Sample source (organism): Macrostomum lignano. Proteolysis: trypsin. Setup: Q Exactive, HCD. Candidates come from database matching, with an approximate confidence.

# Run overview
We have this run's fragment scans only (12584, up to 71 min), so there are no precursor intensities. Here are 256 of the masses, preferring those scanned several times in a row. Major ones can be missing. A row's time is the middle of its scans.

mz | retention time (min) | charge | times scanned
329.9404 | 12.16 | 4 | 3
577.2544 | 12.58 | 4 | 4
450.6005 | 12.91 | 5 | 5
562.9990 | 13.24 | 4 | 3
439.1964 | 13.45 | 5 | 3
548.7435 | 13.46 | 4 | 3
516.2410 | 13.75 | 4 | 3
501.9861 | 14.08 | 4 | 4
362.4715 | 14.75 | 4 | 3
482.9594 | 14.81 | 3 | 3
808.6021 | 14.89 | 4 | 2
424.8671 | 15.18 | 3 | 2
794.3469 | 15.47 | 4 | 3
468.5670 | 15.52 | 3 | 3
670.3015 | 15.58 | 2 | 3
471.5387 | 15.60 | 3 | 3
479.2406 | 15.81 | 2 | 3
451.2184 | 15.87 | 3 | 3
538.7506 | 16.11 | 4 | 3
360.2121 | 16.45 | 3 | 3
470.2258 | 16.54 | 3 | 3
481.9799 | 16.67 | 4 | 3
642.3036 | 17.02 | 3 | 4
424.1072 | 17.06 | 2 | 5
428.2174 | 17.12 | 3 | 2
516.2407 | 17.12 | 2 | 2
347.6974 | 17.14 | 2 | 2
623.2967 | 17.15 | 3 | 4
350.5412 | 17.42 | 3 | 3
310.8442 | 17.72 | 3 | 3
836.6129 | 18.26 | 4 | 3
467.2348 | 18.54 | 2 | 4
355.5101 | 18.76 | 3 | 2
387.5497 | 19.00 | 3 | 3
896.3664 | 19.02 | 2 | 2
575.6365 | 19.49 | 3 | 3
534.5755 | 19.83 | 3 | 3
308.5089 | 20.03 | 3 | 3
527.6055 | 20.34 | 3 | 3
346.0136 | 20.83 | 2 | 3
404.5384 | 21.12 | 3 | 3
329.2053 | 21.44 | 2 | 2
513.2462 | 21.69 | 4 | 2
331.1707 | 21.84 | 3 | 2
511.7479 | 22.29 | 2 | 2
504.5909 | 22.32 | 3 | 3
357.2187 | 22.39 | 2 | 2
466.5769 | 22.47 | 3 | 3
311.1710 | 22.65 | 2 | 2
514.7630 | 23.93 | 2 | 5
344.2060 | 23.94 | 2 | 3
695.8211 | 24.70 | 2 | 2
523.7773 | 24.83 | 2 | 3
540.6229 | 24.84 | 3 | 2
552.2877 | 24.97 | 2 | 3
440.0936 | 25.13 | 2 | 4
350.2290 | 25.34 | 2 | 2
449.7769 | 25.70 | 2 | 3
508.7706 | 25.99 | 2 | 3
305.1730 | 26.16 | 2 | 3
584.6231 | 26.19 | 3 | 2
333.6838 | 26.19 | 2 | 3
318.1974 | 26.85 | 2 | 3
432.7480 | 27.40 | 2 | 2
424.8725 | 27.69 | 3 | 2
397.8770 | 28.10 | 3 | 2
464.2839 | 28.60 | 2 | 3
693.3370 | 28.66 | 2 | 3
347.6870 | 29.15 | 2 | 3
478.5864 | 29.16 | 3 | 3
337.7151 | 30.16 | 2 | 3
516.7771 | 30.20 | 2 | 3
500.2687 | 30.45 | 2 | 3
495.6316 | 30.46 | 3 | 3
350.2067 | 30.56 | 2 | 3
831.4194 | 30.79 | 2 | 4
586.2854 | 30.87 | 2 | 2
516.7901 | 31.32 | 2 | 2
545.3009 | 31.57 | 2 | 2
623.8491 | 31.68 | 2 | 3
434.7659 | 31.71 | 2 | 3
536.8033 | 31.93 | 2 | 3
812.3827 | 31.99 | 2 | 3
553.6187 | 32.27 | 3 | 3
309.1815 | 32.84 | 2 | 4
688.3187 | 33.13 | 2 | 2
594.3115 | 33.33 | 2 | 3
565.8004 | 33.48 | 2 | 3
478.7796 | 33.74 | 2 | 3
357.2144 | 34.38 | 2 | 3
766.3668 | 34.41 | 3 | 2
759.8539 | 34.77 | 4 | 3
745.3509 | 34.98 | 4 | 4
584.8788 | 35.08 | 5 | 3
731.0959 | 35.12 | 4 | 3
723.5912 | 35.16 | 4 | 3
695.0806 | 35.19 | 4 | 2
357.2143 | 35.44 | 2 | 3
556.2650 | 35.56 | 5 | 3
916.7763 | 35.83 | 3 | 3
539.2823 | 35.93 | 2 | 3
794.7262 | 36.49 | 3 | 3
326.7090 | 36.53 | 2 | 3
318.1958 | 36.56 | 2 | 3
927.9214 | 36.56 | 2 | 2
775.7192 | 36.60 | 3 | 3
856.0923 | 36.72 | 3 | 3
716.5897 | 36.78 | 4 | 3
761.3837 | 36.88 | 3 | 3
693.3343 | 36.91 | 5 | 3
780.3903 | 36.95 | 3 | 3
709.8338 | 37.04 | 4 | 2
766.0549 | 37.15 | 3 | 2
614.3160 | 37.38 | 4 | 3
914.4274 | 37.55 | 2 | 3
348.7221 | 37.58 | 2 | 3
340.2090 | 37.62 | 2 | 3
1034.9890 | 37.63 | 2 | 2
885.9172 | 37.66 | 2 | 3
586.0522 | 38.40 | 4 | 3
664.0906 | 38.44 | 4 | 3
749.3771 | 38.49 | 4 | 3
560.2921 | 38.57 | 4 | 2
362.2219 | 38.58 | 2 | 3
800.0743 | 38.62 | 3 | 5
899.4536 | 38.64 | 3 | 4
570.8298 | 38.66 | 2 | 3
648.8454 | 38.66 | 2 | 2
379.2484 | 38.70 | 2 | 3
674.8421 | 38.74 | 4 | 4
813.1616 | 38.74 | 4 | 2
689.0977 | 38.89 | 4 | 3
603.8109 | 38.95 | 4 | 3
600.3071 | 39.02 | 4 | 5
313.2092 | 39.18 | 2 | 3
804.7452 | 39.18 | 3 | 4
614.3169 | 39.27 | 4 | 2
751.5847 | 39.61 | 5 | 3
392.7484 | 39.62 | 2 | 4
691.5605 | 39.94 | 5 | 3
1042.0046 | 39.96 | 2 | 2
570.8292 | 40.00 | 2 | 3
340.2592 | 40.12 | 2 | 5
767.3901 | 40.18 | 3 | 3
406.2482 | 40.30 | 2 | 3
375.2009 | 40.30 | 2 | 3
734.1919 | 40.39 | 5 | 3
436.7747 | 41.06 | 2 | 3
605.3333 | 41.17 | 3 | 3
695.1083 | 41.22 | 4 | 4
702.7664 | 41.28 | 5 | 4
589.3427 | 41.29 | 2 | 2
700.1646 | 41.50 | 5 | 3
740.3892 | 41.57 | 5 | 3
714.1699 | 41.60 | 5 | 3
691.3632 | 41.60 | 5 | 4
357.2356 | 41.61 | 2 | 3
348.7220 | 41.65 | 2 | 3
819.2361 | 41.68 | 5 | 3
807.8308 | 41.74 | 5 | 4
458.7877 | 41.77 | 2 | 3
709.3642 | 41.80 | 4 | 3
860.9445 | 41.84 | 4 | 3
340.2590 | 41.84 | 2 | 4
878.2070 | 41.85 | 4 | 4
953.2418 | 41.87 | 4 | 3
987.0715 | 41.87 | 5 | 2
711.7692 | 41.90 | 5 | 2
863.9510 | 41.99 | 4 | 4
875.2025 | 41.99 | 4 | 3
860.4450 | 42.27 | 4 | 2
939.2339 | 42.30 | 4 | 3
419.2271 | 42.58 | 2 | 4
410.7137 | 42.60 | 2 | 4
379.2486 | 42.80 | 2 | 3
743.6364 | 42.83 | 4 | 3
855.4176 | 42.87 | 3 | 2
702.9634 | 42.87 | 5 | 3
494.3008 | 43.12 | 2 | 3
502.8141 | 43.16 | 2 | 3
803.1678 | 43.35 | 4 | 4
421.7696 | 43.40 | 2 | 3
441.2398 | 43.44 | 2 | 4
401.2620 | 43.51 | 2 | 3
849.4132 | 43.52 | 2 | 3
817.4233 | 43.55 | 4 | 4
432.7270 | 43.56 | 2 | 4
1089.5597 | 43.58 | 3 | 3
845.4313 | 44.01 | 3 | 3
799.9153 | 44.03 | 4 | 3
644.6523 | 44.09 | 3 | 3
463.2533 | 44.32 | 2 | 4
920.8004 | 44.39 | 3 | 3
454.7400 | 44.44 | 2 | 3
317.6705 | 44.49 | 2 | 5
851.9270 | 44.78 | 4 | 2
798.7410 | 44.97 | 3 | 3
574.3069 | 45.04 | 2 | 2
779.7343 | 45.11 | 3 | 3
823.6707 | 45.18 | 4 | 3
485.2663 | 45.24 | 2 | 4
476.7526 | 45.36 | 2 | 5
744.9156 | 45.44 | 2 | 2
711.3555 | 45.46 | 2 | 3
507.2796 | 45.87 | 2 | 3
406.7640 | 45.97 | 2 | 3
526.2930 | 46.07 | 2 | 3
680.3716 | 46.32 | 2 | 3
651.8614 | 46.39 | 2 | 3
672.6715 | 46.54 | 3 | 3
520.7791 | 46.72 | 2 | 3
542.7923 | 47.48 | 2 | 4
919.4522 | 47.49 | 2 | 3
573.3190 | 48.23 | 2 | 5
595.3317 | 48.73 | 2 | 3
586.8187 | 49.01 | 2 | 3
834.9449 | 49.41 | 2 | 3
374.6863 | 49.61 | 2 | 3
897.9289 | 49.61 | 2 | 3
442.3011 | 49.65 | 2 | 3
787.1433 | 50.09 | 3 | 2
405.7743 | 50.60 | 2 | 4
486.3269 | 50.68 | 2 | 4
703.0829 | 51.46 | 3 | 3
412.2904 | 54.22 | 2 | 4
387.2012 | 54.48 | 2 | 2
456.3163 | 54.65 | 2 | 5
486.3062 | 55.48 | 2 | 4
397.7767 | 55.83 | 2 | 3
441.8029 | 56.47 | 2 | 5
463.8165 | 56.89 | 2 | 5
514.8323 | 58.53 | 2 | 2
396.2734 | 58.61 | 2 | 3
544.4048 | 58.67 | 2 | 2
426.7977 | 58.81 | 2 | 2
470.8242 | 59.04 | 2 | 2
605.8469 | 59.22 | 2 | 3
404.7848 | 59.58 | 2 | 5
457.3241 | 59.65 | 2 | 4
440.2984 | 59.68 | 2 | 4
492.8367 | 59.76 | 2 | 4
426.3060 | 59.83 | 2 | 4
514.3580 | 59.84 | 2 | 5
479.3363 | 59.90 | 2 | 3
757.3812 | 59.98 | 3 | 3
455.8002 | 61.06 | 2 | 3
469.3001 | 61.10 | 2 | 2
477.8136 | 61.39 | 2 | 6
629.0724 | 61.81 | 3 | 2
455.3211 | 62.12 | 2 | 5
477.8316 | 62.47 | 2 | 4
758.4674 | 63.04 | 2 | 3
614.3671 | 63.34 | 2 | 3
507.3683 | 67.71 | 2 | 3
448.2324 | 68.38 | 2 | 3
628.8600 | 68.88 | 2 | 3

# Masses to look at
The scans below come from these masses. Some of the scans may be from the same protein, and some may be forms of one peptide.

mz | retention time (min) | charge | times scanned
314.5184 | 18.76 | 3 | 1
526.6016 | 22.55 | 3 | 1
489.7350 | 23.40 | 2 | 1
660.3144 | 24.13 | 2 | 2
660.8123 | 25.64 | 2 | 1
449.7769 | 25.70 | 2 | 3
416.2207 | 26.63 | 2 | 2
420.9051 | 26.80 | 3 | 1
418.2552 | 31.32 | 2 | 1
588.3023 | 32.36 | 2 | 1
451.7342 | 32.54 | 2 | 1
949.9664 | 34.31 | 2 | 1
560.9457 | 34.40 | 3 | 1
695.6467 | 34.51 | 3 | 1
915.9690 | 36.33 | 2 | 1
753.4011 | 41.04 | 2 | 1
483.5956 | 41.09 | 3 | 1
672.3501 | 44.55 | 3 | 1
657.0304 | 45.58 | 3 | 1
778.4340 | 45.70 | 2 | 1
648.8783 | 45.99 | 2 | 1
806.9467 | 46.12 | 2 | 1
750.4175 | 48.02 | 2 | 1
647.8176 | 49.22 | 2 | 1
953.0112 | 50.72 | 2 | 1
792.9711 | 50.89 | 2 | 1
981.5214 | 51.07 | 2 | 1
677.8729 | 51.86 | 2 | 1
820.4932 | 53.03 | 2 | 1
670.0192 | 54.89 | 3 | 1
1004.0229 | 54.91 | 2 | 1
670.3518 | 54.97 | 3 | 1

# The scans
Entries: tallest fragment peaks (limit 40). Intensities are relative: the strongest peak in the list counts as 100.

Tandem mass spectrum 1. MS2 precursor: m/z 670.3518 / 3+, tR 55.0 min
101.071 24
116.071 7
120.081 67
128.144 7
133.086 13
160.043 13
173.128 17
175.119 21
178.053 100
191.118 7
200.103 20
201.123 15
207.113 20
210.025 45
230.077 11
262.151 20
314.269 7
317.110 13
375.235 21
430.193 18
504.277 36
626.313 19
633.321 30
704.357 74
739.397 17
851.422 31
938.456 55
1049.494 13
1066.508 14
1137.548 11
Sequence: LSNDLTILAQSFAEELSR via the M+2 peak, probability 0.99
Source protein: Golgi-associated plant pathogenesis-related protein 1 (BOX15_Mlig033836g1, A0A267EIY9)
Peaks accounted for: {"101.071": "immonium Q", "120.081": "immonium F", "173.128": "a2", "175.119": "y1", "200.103": "internal-AQ", "201.123": "b2", "230.077": "internal-ND", "262.151": "y2", "317.110": "internal-SND", "375.235": "y3", "430.193": "b4", "504.277": "y4", "626.313": "b6-H2O", "633.321": "y5", "704.357": "y6", "739.397": "b7-H2O", "851.422": "y7", "938.456": "y8", "1049.494": "y9-NH3", "1066.508": "y9", "1137.548": "y10"}

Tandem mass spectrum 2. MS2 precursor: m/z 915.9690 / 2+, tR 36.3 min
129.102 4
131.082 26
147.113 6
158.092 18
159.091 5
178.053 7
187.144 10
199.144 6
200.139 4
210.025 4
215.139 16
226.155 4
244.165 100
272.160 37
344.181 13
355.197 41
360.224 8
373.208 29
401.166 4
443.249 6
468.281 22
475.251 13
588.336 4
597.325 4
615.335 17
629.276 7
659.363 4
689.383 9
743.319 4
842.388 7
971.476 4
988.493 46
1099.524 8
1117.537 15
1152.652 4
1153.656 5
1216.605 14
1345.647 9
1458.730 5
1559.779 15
Sequence: [Carbamidomethyl]-TITLEVEPSDTIDNVK, probability 0.55
Source protein: Ubiquitin-like domain-containing protein (BOX15_Mlig001135g1, A0A267GWY9), if the peptide is right
Peaks accounted for: {"129.102": "y1-H2O", "131.082": "a1", "147.113": "y1", "187.144": "internal-IT-CO", "215.139": "internal-IT", "244.165": "a2", "272.160": "b2", "344.181": "internal-TLE", "355.197": "b3-H2O", "360.224": "y3", "373.208": "b3", "401.166": "internal-PSDT", "443.249": "internal-TLEV", "468.281": "b4-H2O", "475.251": "y4", "588.336": "y5", "597.325": "b5-H2O", "615.335": "b5", "629.276": "internal-PSDTID", "689.383": "y6", "971.476": "y9-NH3", "988.493": "y9", "1099.524": "y10-H2O", "1117.537": "y10", "1216.605": "y11", "1345.647": "y12", "1458.730": "y13", "1559.779": "y14"}

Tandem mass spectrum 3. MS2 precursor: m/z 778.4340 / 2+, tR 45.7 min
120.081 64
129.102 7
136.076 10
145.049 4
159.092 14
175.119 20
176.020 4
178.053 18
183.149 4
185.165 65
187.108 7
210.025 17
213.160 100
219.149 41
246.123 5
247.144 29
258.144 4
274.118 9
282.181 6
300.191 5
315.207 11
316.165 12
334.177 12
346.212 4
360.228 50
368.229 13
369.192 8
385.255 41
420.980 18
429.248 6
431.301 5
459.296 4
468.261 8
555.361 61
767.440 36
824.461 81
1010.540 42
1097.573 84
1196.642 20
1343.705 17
Sequence: LVFVSWGPDGIPIR, probability 0.99
Source protein: ADF-H domain-containing protein (A0A1I8J914)
Peaks accounted for: {"120.081": "immonium F", "159.092": "immonium W", "175.119": "y1", "185.165": "a2", "187.108": "internal-VS", "213.160": "b2", "219.149": "internal-VF-CO", "246.123": "internal-SW-CO", "247.144": "internal-VF", "274.118": "internal-SW", "316.165": "internal-FVS-H2O", "334.177": "internal-FVS", "346.212": "internal-VFV", "360.228": "b3", "368.229": "y3-NH3", "385.255": "y3", "431.301": "a4", "459.296": "b4", "555.361": "y5", "767.440": "y7", "824.461": "y8", "1010.540": "y9", "1097.573": "y10", "1196.642": "y11", "1343.705": "y12"}

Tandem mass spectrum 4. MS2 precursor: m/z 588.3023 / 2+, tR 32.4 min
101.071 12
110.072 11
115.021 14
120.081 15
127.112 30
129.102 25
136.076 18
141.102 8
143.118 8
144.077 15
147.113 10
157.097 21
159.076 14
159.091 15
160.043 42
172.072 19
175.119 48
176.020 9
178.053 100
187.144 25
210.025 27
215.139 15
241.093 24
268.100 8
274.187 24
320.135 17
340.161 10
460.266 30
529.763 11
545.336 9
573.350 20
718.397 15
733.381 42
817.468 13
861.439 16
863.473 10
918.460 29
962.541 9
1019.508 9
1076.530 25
Sequence: VGTGQC[Carbamidomethyl]LWVR, probability 0.99
Source protein: Secreted protein (BOX15_Mlig017461g1, A0A267DP26)
Peaks accounted for: {"101.071": "immonium Q", "129.102": "a2", "157.097": "b2", "159.091": "immonium W", "175.119": "y1", "274.187": "y2", "460.266": "y3", "529.763": "y9-H2O++", "573.350": "y4", "733.381": "y5", "861.439": "y6", "918.460": "y7", "1019.508": "y8", "1076.530": "y9"}

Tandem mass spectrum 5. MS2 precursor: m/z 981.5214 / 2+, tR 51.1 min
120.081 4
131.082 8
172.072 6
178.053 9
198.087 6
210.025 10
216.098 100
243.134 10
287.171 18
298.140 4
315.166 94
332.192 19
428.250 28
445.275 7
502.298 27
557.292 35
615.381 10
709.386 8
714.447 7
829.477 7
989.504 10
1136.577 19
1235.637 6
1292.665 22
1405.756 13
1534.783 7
Sequence: [Carbamidomethyl]-TGVIELGVFC[Carbamidomethyl]DVLGLNAK, probability 0.70
Source protein: EF-hand domain-containing protein (A0A1I8GCD0), if the peptide is right
Peaks accounted for: {"120.081": "immonium F", "131.082": "a1", "198.087": "b2-H2O", "216.098": "b2", "243.134": "internal-IE", "287.171": "a3", "315.166": "b3", "332.192": "y3", "428.250": "b4", "445.275": "y4", "502.298": "y5", "557.292": "b5", "615.381": "y6", "709.386": "b7-H2O", "714.447": "y7", "829.477": "y8", "989.504": "y9", "1136.577": "y10", "1235.637": "y11", "1292.665": "y12", "1405.756": "y13", "1534.783": "y14"}

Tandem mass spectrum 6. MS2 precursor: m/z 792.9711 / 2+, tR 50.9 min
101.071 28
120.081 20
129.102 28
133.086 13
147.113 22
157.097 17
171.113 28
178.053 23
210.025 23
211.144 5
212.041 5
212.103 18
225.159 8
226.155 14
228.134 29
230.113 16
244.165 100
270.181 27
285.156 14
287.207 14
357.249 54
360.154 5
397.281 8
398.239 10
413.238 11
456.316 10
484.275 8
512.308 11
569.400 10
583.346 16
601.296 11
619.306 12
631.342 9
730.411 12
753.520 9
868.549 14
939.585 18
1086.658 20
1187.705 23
Sequence: LGVQTFADALLVLPK, probability 0.99
Source protein: Methionine aminopeptidase 2 (A0A1I8FXI6)
Peaks accounted for: {"101.071": "immonium Q", "120.081": "immonium F", "129.102": "y1-H2O", "147.113": "y1", "157.097": "internal-GV", "171.113": "b2", "211.144": "internal-LP", "212.103": "internal-QT-H2O", "226.155": "y2-H2O", "228.134": "internal-VQ", "230.113": "internal-QT", "244.165": "y2", "270.181": "b3", "285.156": "internal-GVQ", "357.249": "y3", "397.281": "internal-ALLV", "398.239": "b4", "413.238": "internal-DALL", "456.316": "y4", "569.400": "y5", "753.520": "y7", "868.549": "y8", "939.585": "y9", "1086.658": "y10", "1187.705": "y11"}

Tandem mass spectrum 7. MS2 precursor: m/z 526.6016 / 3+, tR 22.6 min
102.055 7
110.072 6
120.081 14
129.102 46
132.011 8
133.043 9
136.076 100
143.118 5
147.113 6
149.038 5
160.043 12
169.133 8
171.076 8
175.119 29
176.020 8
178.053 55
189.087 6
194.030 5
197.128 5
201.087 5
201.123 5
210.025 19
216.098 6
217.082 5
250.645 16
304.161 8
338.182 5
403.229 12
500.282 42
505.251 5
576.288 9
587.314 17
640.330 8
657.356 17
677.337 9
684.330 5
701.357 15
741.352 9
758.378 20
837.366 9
Sequence: KIAETNYGNSPVER, probability 0.99
Source protein: Secreted protein (A0A1I8I3R7)
Peaks accounted for: {"102.055": "immonium E", "136.076": "immonium Y", "169.133": "internal-PV-CO", "175.119": "y1", "197.128": "internal-PV", "201.087": "internal-AE", "216.098": "internal-TN", "250.645": "y4++", "304.161": "y2", "403.229": "y3", "500.282": "y4", "587.314": "y5", "640.330": "b6-NH3", "657.356": "b6", "684.330": "y6-NH3", "701.357": "y6", "741.352": "y7-NH3", "758.378": "y7"}

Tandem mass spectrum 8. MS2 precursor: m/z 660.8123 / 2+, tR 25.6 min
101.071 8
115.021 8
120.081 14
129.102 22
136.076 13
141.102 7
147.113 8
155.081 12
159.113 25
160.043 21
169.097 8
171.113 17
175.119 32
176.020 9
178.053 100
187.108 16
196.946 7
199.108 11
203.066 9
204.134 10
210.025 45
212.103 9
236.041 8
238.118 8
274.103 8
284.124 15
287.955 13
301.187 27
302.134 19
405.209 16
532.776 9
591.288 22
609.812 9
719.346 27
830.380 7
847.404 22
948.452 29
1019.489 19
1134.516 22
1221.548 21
Sequence: VSDATQQWTER, probability 0.99
Source protein: BAR domain-containing protein (A0A1I8H571)
Peaks accounted for: {"101.071": "immonium Q", "159.113": "a2", "169.097": "b2-H2O", "175.119": "y1", "187.108": "b2", "203.066": "internal-SD", "274.103": "internal-SDA", "284.124": "b3-H2O", "302.134": "b3", "405.209": "y3", "591.288": "y4", "719.346": "y5", "830.380": "y6-NH3", "847.404": "y6", "948.452": "y7", "1019.489": "y8", "1134.516": "y9", "1221.548": "y10"}

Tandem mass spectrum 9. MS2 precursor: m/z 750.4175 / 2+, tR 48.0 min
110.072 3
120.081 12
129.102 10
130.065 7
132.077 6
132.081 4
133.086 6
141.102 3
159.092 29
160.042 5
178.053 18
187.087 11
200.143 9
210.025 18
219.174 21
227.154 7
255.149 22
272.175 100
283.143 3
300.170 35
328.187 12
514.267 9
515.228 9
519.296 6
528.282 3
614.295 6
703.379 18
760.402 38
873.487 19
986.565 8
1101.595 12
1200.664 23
Sequence: WIVDLLGPSC[Carbamidomethyl]LVK, probability 0.99
Source protein: Uncharacterized protein (BOX15_Mlig013546g2, A0A267G5U5)
Peaks accounted for: {"129.102": "y1-H2O", "159.092": "immonium W", "272.175": "a2", "300.170": "b2", "328.187": "internal-IVD", "514.267": "b4", "519.296": "y4", "703.379": "y6", "760.402": "y7", "873.487": "y8", "986.565": "y9", "1101.595": "y10", "1200.664": "y11"}

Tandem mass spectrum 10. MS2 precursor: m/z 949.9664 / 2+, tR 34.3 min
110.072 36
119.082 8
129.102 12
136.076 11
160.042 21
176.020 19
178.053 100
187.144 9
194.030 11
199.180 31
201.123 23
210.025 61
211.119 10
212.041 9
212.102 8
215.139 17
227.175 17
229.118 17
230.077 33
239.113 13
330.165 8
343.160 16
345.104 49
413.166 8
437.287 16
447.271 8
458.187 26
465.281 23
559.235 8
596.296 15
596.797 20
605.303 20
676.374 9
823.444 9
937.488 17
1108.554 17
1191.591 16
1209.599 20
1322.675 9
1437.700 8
Sequence: none found

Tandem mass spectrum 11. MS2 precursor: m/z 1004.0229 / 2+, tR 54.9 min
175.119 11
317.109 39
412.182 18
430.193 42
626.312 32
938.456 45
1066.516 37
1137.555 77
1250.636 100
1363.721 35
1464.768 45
Sequence: LSNDLTILAQSFAEELSR, probability 0.90
Source protein: Golgi-associated plant pathogenesis-related protein 1 (BOX15_Mlig033836g1, A0A267EIY9)
Peaks accounted for: {"175.119": "y1", "317.109": "internal-SND", "412.182": "b4-H2O", "430.193": "b4", "626.312": "b6-H2O", "938.456": "y8", "1066.516": "y9", "1137.555": "y10", "1250.636": "y11", "1363.721": "y12", "1464.768": "y13"}

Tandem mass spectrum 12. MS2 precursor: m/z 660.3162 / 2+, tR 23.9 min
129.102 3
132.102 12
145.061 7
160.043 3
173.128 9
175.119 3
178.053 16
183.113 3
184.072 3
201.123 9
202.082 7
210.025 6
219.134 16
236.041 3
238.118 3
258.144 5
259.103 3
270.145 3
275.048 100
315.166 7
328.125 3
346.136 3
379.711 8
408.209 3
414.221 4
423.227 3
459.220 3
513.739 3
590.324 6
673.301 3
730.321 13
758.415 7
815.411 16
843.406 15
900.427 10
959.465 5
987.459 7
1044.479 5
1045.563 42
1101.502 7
Sequence: SSGRGGGGGGIGDSAK, probability 0.80
Source protein: Uncharacterized protein (BOX15_Mlig009532g1, A0A267FEF6), if the peptide is right
Peaks accounted for: {"129.102": "y1-H2O", "201.123": "y2-NH3", "459.220": "y5-H2O", "673.301": "b9", "730.321": "b10", "815.411": "a11", "843.406": "b11", "900.427": "b12"}

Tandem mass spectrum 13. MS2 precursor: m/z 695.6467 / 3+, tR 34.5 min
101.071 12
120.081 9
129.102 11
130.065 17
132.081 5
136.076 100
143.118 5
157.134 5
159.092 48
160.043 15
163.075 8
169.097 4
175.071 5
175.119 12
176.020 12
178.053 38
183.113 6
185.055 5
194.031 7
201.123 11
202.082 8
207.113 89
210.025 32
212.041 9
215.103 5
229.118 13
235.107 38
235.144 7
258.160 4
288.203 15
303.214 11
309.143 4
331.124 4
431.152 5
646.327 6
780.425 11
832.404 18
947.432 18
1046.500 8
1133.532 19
Sequence: AYVDSNNWSVDWNNDRK via the M+2 peak, probability 0.85
Source protein: Secreted protein (A0A1I8I3R7)
Peaks accounted for: {"129.102": "y1-H2O", "136.076": "immonium Y", "159.092": "immonium W", "202.082": "internal-SN", "207.113": "a2", "215.103": "internal-VD", "235.107": "b2", "303.214": "y2", "431.152": "internal-DSNN", "646.327": "y5", "832.404": "y6", "947.432": "y7", "1046.500": "y8", "1133.532": "y9"}

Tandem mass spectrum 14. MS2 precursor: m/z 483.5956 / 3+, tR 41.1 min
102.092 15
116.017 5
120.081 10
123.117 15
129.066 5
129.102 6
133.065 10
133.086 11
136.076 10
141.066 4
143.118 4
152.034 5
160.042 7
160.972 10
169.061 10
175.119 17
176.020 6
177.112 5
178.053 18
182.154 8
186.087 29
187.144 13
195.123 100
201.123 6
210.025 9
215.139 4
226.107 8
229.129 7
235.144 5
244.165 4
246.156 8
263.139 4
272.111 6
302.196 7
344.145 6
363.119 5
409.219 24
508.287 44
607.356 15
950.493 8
Sequence: GQVTIDDLVVYAR, probability 0.99
Source protein: EF-hand domain-containing protein (A0A1I8GCD0)
Peaks accounted for: {"136.076": "immonium Y", "169.061": "b2-NH3", "175.119": "y1", "186.087": "b2", "229.129": "y2-NH3", "246.156": "y2", "344.145": "internal-IDD", "409.219": "y3", "508.287": "y4", "607.356": "y5", "950.493": "y8"}

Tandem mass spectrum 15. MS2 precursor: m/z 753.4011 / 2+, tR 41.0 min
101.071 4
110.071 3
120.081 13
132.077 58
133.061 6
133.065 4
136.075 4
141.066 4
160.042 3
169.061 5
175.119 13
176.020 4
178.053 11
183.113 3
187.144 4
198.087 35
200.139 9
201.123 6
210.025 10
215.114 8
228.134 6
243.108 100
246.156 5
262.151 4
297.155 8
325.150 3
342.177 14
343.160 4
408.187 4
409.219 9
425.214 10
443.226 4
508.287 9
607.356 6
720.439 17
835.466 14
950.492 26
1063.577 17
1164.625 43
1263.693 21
Relative to scan 14, the neutral mass is about 57.02 Da heavier. Recurring here: that scan's y1, y2, y3, y4, y5 and y8. Moved by the same mass: that scan's b2 to 243.108.
Sequence: [Carbamidomethyl]-GQVTIDDLVVYAR, probability 0.70
Source protein: EF-hand domain-containing protein (A0A1I8GCD0), if the peptide is right
Peaks accounted for: {"101.071": "immonium Q", "136.075": "immonium Y", "175.119": "y1", "183.113": "internal-VT-H2O", "200.139": "internal-QV-CO", "201.123": "internal-VT", "215.114": "a2", "228.134": "internal-QV", "243.108": "b2", "246.156": "y2", "325.150": "b3-NH3", "342.177": "b3", "409.219": "y3", "425.214": "b4-H2O", "443.226": "b4", "508.287": "y4", "607.356": "y5", "720.439": "y6", "835.466": "y7", "950.492": "y8", "1063.577": "y9", "1164.625": "y10", "1263.693": "y11"}

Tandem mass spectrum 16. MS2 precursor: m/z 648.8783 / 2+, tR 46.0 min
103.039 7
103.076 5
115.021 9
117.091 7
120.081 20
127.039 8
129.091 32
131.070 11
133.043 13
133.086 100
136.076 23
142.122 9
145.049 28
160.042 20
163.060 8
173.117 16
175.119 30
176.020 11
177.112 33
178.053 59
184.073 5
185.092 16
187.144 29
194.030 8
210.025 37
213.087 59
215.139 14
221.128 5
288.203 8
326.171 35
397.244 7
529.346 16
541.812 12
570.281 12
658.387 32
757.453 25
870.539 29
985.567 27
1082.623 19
Sequence: LTPDLVEQLLR, probability 0.99
Source protein: Lactate/malate dehydrogenase C-terminal domain-containing protein (BOX15_Mlig027269g2, A0A267FZK9)
Peaks accounted for: {"175.119": "y1", "187.144": "a2", "215.139": "b2", "288.203": "y2", "326.171": "internal-PDL", "529.346": "y4", "541.812": "y9++", "658.387": "y5", "757.453": "y6", "870.539": "y7", "985.567": "y8", "1082.623": "y9"}

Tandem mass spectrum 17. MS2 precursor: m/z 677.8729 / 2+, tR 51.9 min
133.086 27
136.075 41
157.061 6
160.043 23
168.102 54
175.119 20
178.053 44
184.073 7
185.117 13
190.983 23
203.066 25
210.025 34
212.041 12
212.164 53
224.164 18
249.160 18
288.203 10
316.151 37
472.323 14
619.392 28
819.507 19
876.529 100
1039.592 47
Sequence: SDLYGSLFALLR, probability 0.99
Source protein: U-box domain-containing protein (BOX15_Mlig020657g3, A0A267FV62)
Peaks accounted for: {"136.075": "immonium Y", "175.119": "y1", "203.066": "b2", "288.203": "y2", "316.151": "b3", "472.323": "y4", "619.392": "y5", "819.507": "y7", "876.529": "y8", "1039.592": "y9"}

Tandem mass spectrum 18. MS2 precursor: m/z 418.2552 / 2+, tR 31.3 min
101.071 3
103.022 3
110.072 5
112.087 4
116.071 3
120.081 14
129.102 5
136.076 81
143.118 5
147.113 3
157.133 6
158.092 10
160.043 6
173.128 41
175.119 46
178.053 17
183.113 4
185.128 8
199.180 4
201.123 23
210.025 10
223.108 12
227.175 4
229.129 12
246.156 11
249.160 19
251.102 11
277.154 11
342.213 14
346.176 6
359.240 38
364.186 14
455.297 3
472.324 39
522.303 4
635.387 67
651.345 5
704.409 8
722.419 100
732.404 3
Sequence: ISYILAR, probability 0.99
Source protein: VWFA domain-containing protein (BOX15_Mlig025149g2, A0A267H255)
Peaks accounted for: {"112.087": "immonium R-NH3", "136.076": "immonium Y", "157.133": "internal-LA-CO", "158.092": "y1-NH3", "173.128": "a2", "175.119": "y1", "183.113": "b2-H2O", "185.128": "internal-LA", "199.180": "internal-IL-CO", "201.123": "b2", "223.108": "internal-SY-CO", "227.175": "internal-IL", "229.129": "y2-NH3", "246.156": "y2", "249.160": "internal-YI-CO", "251.102": "internal-SY", "277.154": "internal-YI", "342.213": "y3-NH3", "346.176": "b3-H2O", "359.240": "y3", "364.186": "b3", "455.297": "y4-NH3", "472.324": "y4", "635.387": "y5", "704.409": "y6-H2O", "722.419": "y6"}

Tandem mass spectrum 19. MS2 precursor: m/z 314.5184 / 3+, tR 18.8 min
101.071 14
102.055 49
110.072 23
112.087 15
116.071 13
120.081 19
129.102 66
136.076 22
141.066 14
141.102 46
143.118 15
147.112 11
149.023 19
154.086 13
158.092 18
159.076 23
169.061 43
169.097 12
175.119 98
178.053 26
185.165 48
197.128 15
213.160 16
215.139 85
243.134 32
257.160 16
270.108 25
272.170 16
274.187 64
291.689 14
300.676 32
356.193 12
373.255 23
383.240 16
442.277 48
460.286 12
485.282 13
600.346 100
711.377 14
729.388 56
Sequence: LVESPQLR, probability 0.80
Source protein: Uncharacterized protein (BOX15_Mlig006684g1, A0A267DKV2), if the peptide is right
Peaks accounted for: {"101.071": "immonium Q", "102.055": "immonium E", "112.087": "immonium R-NH3", "158.092": "y1-NH3", "175.119": "y1", "185.165": "a2", "213.160": "b2", "257.160": "y4++", "300.676": "y5++", "356.193": "y6-H2O++", "600.346": "y5", "711.377": "y6-H2O", "729.388": "y6"}

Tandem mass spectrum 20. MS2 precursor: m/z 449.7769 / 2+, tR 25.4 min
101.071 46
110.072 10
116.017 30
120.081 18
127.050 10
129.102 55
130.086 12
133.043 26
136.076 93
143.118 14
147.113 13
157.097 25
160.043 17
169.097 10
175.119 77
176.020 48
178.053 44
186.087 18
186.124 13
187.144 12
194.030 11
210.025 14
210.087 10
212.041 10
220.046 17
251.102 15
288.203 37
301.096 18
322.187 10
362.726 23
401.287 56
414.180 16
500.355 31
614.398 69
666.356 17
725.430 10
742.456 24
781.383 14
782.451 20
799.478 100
Sequence: VGQNVIIR, probability 0.99
Source protein: WSC domain-containing protein (A0A1I8GCU5)
Peaks accounted for: {"101.071": "immonium Q", "129.102": "a2", "157.097": "b2", "175.119": "y1", "186.087": "internal-GQ", "288.203": "y2", "401.287": "y3", "500.355": "y4", "614.398": "y5", "725.430": "y6-NH3", "742.456": "y6", "782.451": "y7-NH3", "799.478": "y7"}

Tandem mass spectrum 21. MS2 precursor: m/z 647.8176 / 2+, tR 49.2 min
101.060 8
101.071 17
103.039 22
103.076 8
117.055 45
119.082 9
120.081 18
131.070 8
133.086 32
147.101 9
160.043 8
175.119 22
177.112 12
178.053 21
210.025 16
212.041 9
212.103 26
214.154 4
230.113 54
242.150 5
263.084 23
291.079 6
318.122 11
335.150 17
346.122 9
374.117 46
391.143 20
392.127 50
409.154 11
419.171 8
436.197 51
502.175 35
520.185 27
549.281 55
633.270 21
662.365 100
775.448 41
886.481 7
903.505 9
Sequence: C[Pyro-carbamidomethyl]FTQILLTC[Carbamidomethyl]R, probability 0.35; or C[Pyro-carbamidomethyl]FTQILITC[Carbamidomethyl]R, probability 0.35
Source protein: VWFA domain-containing protein (BOX15_Mlig025149g2, A0A267H255), if the peptide is right
Fragments explained for the leading candidate: {"101.071": "immonium Q", "120.081": "immonium F", "175.119": "y1", "212.103": "internal-TQ-H2O", "214.154": "internal-QI-CO", "230.113": "internal-TQ", "242.150": "internal-QI", "263.084": "a2", "291.079": "b2", "318.122": "y2-NH3", "335.150": "y2", "374.117": "b3-H2O", "392.127": "b3", "419.171": "y3-NH3", "436.197": "y3", "502.175": "b4-H2O", "520.185": "b4", "549.281": "y4", "633.270": "b5", "662.365": "y5", "775.448": "y6", "886.481": "y7-NH3", "903.505": "y7"}

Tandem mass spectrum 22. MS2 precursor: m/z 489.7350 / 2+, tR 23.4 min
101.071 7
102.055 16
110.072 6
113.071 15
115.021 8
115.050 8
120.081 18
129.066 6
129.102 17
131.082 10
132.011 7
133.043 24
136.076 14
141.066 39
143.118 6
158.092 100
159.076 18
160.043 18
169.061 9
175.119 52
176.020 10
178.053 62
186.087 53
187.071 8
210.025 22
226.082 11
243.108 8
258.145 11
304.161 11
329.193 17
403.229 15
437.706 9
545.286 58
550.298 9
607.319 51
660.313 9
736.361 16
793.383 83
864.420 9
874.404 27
Sequence: NAGEGFVER, probability 0.99
Source protein: Secreted protein (A0A1I8I3R7)
Peaks accounted for: {"101.071": "internal-AG-CO", "102.055": "immonium E", "120.081": "immonium F", "129.066": "internal-AG", "158.092": "a2", "159.076": "internal-GE-CO", "169.061": "b2-NH3", "175.119": "y1", "186.087": "b2", "187.071": "internal-GE", "226.082": "b3-NH3", "243.108": "b3", "304.161": "y2", "403.229": "y3", "550.298": "y4", "607.319": "y5", "736.361": "y6", "793.383": "y7", "864.420": "y8"}

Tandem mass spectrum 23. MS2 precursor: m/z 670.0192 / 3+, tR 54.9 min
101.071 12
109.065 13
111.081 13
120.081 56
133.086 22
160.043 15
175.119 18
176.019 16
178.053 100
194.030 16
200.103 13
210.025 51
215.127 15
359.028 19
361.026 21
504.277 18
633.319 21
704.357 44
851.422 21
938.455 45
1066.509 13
Sequence: LSNDLTILAQSFAEELSR via the M+1 peak, probability 0.90
Source protein: Golgi-associated plant pathogenesis-related protein 1 (BOX15_Mlig033836g1, A0A267EIY9)
Peaks accounted for: {"101.071": "immonium Q", "120.081": "immonium F", "175.119": "y1", "200.103": "internal-AQ", "504.277": "y4", "633.319": "y5", "704.357": "y6", "851.422": "y7", "938.455": "y8", "1066.509": "y9"}

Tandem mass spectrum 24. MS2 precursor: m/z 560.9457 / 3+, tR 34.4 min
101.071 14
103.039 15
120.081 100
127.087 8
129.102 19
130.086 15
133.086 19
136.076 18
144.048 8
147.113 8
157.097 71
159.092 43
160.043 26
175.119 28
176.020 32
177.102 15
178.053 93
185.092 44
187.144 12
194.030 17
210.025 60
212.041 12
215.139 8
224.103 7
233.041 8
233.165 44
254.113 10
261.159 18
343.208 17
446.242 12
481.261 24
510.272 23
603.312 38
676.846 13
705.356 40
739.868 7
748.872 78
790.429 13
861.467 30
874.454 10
Sequence: SPSGFWQGSFTRPAR, probability 0.99
Source protein: WSC domain-containing protein (A0A1I8GCU5)
Peaks accounted for: {"101.071": "immonium Q", "120.081": "immonium F", "157.097": "a2", "159.092": "immonium W", "175.119": "y1", "185.092": "b2", "254.113": "b3-H2O", "343.208": "y3", "446.242": "y8++", "510.272": "y9++", "603.312": "y10++", "676.846": "y11++", "705.356": "y12++", "739.868": "y13-H2O++", "748.872": "y13++", "874.454": "y8-NH3"}

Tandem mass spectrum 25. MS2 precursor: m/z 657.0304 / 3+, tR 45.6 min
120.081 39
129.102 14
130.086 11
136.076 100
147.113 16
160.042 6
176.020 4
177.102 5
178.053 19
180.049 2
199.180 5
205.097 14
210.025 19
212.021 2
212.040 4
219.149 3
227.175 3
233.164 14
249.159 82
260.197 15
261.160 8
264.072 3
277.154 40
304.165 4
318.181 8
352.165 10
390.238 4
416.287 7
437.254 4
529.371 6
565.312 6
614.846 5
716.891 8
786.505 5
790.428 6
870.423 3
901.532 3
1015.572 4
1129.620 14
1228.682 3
Sequence: YLLFGFVNNDKEIGVLK, probability 0.99
Source protein: ADF-H domain-containing protein (A0A1I8J914)
Peaks accounted for: {"120.081": "immonium F", "129.102": "y1-H2O", "130.086": "y1-NH3", "136.076": "immonium Y", "147.113": "y1", "177.102": "internal-FG-CO", "199.180": "internal-LL-CO", "205.097": "internal-FG", "227.175": "internal-LL", "233.164": "internal-LF-CO", "249.159": "a2", "260.197": "y2", "261.160": "internal-LF", "277.154": "b2", "304.165": "internal-GFV", "318.181": "internal-LFG", "352.165": "internal-FGF", "390.238": "b3", "416.287": "y4", "529.371": "y5", "565.312": "y10++", "614.846": "y11++", "716.891": "y13++", "786.505": "y7", "790.428": "y14++", "901.532": "y8", "1015.572": "y9", "1129.620": "y10", "1228.682": "y11"}

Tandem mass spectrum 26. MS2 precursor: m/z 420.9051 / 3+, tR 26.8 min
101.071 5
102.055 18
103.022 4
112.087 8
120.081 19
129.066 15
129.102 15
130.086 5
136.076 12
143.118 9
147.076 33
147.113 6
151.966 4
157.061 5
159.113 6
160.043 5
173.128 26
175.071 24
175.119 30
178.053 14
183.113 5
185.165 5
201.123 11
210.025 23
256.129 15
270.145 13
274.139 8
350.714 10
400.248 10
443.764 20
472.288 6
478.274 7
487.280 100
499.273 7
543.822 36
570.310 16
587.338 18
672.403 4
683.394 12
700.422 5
Sequence: SSISSVIAANRR, probability 0.99
Source protein: VWFA domain-containing protein (BOX15_Mlig025149g2, A0A267H255)
Peaks accounted for: {"112.087": "immonium R-NH3", "147.076": "a2", "157.061": "b2-H2O", "173.128": "internal-SI-CO", "175.071": "b2", "175.119": "y1", "183.113": "internal-SI-H2O", "201.123": "internal-SI", "256.129": "internal-SSV-H2O", "270.145": "b3-H2O", "274.139": "internal-SSV", "350.714": "y6++", "400.248": "y7++", "443.764": "y8++", "478.274": "y9-H2O++", "487.280": "y9++", "499.273": "y4-NH3", "543.822": "y10++", "570.310": "y5-NH3", "587.338": "y5", "683.394": "y6-NH3", "700.422": "y6"}

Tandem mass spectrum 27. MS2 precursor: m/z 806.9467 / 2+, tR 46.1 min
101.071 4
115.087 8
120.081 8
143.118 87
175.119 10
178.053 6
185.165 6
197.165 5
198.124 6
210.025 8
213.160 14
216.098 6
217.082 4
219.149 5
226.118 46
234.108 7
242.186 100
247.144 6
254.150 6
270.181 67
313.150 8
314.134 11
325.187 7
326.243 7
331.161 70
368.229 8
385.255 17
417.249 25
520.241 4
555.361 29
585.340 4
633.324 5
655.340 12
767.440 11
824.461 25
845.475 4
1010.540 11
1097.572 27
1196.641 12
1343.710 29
Relative to scan 3, this peptide measures about 57.03 Da heavier. The peaks in common include scan 3's y3, y5, y7, y8, y9, y10, y11 and y12. Moved by the same mass: scan 3's b2 to 270.181, b3 to 417.249.
Sequence: [Carbamidomethyl]-LVFVSWGPDGIPIR, probability 0.65
Source protein: ADF-H domain-containing protein (A0A1I8J914), if the peptide is right
Peaks accounted for: {"120.081": "immonium F", "143.118": "a1", "175.119": "y1", "219.149": "internal-VF-CO", "242.186": "a2", "247.144": "internal-VF", "270.181": "b2", "368.229": "y3-NH3", "385.255": "y3", "417.249": "b3", "555.361": "y5", "585.340": "b5-H2O", "767.440": "y7", "824.461": "y8", "1010.540": "y9", "1097.572": "y10", "1196.641": "y11", "1343.710": "y12"}

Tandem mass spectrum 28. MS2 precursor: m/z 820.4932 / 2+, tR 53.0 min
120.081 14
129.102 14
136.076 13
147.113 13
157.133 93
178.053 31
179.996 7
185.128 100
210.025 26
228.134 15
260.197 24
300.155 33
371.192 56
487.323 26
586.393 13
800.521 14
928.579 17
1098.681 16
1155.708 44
Sequence: AIADLGGLQTLVNILK via the M+1 peak, probability 0.99
Source protein: U-box domain-containing protein (BOX15_Mlig020657g3, A0A267FV62)
Peaks accounted for: {"129.102": "y1-H2O", "147.113": "y1", "157.133": "a2", "185.128": "b2", "228.134": "internal-NI", "260.197": "y2", "300.155": "internal-IAD", "371.192": "b4", "487.323": "y4", "586.393": "y5", "800.521": "y7", "928.579": "y8", "1098.681": "y10", "1155.708": "y11"}

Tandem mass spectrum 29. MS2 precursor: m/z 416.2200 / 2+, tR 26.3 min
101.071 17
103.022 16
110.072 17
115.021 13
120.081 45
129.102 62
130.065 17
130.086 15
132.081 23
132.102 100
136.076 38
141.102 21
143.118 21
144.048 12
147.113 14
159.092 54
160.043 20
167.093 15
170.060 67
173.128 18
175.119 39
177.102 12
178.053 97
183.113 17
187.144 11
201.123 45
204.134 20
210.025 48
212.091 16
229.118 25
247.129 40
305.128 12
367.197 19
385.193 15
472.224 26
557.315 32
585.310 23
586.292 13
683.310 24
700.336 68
Sequence: unknown

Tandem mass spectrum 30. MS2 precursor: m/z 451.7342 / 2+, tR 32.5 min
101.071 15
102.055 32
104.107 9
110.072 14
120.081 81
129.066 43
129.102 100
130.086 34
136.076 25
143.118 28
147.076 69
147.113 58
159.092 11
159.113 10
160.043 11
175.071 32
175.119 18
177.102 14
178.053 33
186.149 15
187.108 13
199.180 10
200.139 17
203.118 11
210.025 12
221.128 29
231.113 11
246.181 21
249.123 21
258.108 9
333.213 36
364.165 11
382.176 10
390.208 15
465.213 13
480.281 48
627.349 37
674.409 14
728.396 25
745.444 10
Sequence: SSTFFSVK, probability 0.99
Source protein: WSC domain-containing protein (A0A1I8GCU5)
Peaks accounted for: {"120.081": "immonium F", "129.102": "y1-H2O", "130.086": "y1-NH3", "147.076": "a2", "147.113": "y1", "159.113": "internal-SV-CO", "175.071": "b2", "187.108": "internal-SV", "221.128": "internal-TF-CO", "231.113": "internal-TF-H2O", "246.181": "y2", "249.123": "internal-TF", "258.108": "b3-H2O", "333.213": "y3", "364.165": "internal-FFS-H2O", "382.176": "internal-FFS", "480.281": "y4", "627.349": "y5", "728.396": "y6"}

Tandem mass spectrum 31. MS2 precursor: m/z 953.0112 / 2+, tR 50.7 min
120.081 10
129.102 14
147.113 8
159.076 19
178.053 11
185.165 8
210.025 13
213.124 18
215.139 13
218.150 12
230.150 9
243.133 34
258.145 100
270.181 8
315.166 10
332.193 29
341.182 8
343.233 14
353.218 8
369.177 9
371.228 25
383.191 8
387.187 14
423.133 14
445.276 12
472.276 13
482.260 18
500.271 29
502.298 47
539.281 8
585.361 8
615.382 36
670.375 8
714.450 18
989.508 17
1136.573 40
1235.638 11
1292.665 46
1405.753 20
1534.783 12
Sequence: TGVIELGVFC[Carbamidomethyl]DVLGLNAK, probability 0.99
Source protein: EF-hand domain-containing protein (A0A1I8GCD0)
Peaks accounted for: {"120.081": "immonium F", "129.102": "y1-H2O", "147.113": "y1", "159.076": "b2", "215.139": "internal-IE-CO", "218.150": "y2", "230.150": "a3", "243.133": "internal-IE", "258.145": "b3", "270.181": "internal-GVI", "315.166": "y3-NH3", "332.193": "y3", "343.233": "a4", "353.218": "b4-H2O", "371.228": "b4", "423.133": "internal-FC[Carbamidomethyl]D", "445.276": "y4", "472.276": "a5", "482.260": "b5-H2O", "500.271": "b5", "502.298": "y5", "615.382": "y6", "670.375": "b7", "714.450": "y7", "989.508": "y9", "1136.573": "y10", "1235.638": "y11", "1292.665": "y12", "1405.753": "y13", "1534.783": "y14"}

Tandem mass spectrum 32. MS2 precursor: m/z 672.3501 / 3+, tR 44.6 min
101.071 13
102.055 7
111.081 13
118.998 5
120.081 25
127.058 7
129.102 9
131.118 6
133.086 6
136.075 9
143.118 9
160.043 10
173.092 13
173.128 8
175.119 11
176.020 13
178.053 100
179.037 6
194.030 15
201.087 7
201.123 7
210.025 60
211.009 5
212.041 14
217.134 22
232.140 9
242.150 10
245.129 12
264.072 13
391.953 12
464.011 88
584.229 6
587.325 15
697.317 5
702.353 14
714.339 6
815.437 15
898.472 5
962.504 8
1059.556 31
Sequence: AEGNASAILQPFLDNQIGR via the M+1 peak, probability 0.99
Source protein: Uncharacterized protein (BOX15_Mlig015406g1, A0A267DXZ1)
Peaks accounted for: {"101.071": "immonium Q", "102.055": "immonium E", "120.081": "immonium F", "173.092": "a2", "175.119": "y1", "201.087": "b2", "232.140": "y2", "584.229": "b7-NH3", "587.325": "y5", "697.317": "b8-NH3", "702.353": "y6", "714.339": "b8", "815.437": "y7", "898.472": "y17-H2O++", "962.504": "y8", "1059.556": "y9"}

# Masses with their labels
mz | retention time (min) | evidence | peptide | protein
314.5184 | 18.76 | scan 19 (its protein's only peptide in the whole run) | LVESPQLR (uncertain) | Uncharacterized protein (A0A267DKV2), if the peptide is right (rests on one peptide)
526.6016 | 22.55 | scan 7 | KIAETNYGNSPVER | Secreted protein (A0A1I8I3R7)
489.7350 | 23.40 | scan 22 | NAGEGFVER | Secreted protein (A0A1I8I3R7)
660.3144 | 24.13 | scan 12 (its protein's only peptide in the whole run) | SSGRGGGGGGIGDSAK (uncertain) | Uncharacterized protein (A0A267FEF6), if the peptide is right (rests on one peptide)
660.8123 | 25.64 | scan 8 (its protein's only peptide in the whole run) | VSDATQQWTER | BAR domain-containing protein (A0A1I8H571) (rests on one peptide)
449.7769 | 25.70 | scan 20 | VGQNVIIR | WSC domain-containing protein (A0A1I8GCU5)
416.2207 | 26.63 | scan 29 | unlabelled | -
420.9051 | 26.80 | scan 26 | SSISSVIAANRR | VWFA domain-containing protein (A0A267H255)
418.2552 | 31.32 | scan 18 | ISYILAR | VWFA domain-containing protein (A0A267H255)
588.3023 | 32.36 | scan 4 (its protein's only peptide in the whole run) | VGTGQC[Carbamidomethyl]LWVR | Secreted protein (A0A267DP26) (rests on one peptide)
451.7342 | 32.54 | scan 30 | SSTFFSVK | WSC domain-containing protein (A0A1I8GCU5)
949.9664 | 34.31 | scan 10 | unlabelled | -
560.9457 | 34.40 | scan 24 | SPSGFWQGSFTRPAR | WSC domain-containing protein (A0A1I8GCU5)
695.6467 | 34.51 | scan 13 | AYVDSNNWSVDWNNDRK via the M+2 peak | Secreted protein (A0A1I8I3R7)
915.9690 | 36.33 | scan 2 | [Carbamidomethyl]-TITLEVEPSDTIDNVK (uncertain) | Ubiquitin-like domain-containing protein (A0A267GWY9), if the peptide is right
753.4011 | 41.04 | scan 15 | [Carbamidomethyl]-GQVTIDDLVVYAR (uncertain) | EF-hand domain-containing protein (A0A1I8GCD0), if the peptide is right
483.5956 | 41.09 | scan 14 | GQVTIDDLVVYAR | EF-hand domain-containing protein (A0A1I8GCD0)
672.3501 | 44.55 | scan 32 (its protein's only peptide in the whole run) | AEGNASAILQPFLDNQIGR via the M+1 peak | Uncharacterized protein (A0A267DXZ1) (rests on one peptide)
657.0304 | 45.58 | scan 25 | YLLFGFVNNDKEIGVLK | ADF-H domain-containing protein (A0A1I8J914)
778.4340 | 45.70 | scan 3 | LVFVSWGPDGIPIR | ADF-H domain-containing protein (A0A1I8J914)
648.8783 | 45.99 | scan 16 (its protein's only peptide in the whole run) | LTPDLVEQLLR | Lactate/malate dehydrogenase C-terminal domain-containing protein (A0A267FZK9) (rests on one peptide)
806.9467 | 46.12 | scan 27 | [Carbamidomethyl]-LVFVSWGPDGIPIR (uncertain) | ADF-H domain-containing protein (A0A1I8J914), if the peptide is right
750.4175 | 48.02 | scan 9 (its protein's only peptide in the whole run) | WIVDLLGPSC[Carbamidomethyl]LVK | Uncharacterized protein (A0A267G5U5) (rests on one peptide)
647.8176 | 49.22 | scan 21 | C[Pyro-carbamidomethyl]FTQILLTC[Carbamidomethyl]R (only a guess) | VWFA domain-containing protein (A0A267H255), if the peptide is right
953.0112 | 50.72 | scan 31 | TGVIELGVFC[Carbamidomethyl]DVLGLNAK | EF-hand domain-containing protein (A0A1I8GCD0)
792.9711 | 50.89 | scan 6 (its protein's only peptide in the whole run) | LGVQTFADALLVLPK | Methionine aminopeptidase 2 (A0A1I8FXI6) (rests on one peptide)
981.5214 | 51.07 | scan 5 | [Carbamidomethyl]-TGVIELGVFC[Carbamidomethyl]DVLGLNAK (uncertain) | EF-hand domain-containing protein (A0A1I8GCD0), if the peptide is right
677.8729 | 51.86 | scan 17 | SDLYGSLFALLR | U-box domain-containing protein (A0A267FV62)
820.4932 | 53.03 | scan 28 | AIADLGGLQTLVNILK via the M+1 peak | U-box domain-containing protein (A0A267FV62)
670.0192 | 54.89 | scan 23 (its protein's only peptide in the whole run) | LSNDLTILAQSFAEELSR via the M+1 peak | Golgi-associated plant pathogenesis-related protein 1 (A0A267EIY9) (rests on one peptide)
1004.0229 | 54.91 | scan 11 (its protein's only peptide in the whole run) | LSNDLTILAQSFAEELSR | Golgi-associated plant pathogenesis-related protein 1 (A0A267EIY9) (rests on one peptide)
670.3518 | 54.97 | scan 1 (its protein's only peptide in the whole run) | LSNDLTILAQSFAEELSR via the M+2 peak | Golgi-associated plant pathogenesis-related protein 1 (A0A267EIY9) (rests on one peptide)

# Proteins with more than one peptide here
- Scans 3 and 25: 2 peptides of ADF-H domain-containing protein (A0A1I8J914). These scans cover residues 30-46 and 91-104 of its 152 residues. Scan 27 may belong here too.
- Scans 7, 13 and 22: 3 peptides of Secreted protein (A0A1I8I3R7). These scans cover residues 132-145, 167-175 and 179-195 of its 202 residues.
- Scans 14 and 31: 2 peptides of EF-hand domain-containing protein (A0A1I8GCD0). These scans cover residues 17-29 and 50-67 of its 171 residues. Scans 5 and 15 may belong here too.
- Scans 17 and 28: 2 peptides of U-box domain-containing protein (BOX15_Mlig020657g3, A0A267FV62). These scans cover residues 303-314 and 509-524 of its 1039 residues.
- Scans 18 and 26: 2 peptides of VWFA domain-containing protein (BOX15_Mlig025149g2, A0A267H255). These scans cover residues 88-94 and 327-338 of its 512 residues. Scan 21 may belong here too.
- Scans 20, 24 and 30: 3 peptides of WSC domain-containing protein (A0A1I8GCU5). These scans cover residues 180-187, 194-201 and 401-415 of its 2948 residues.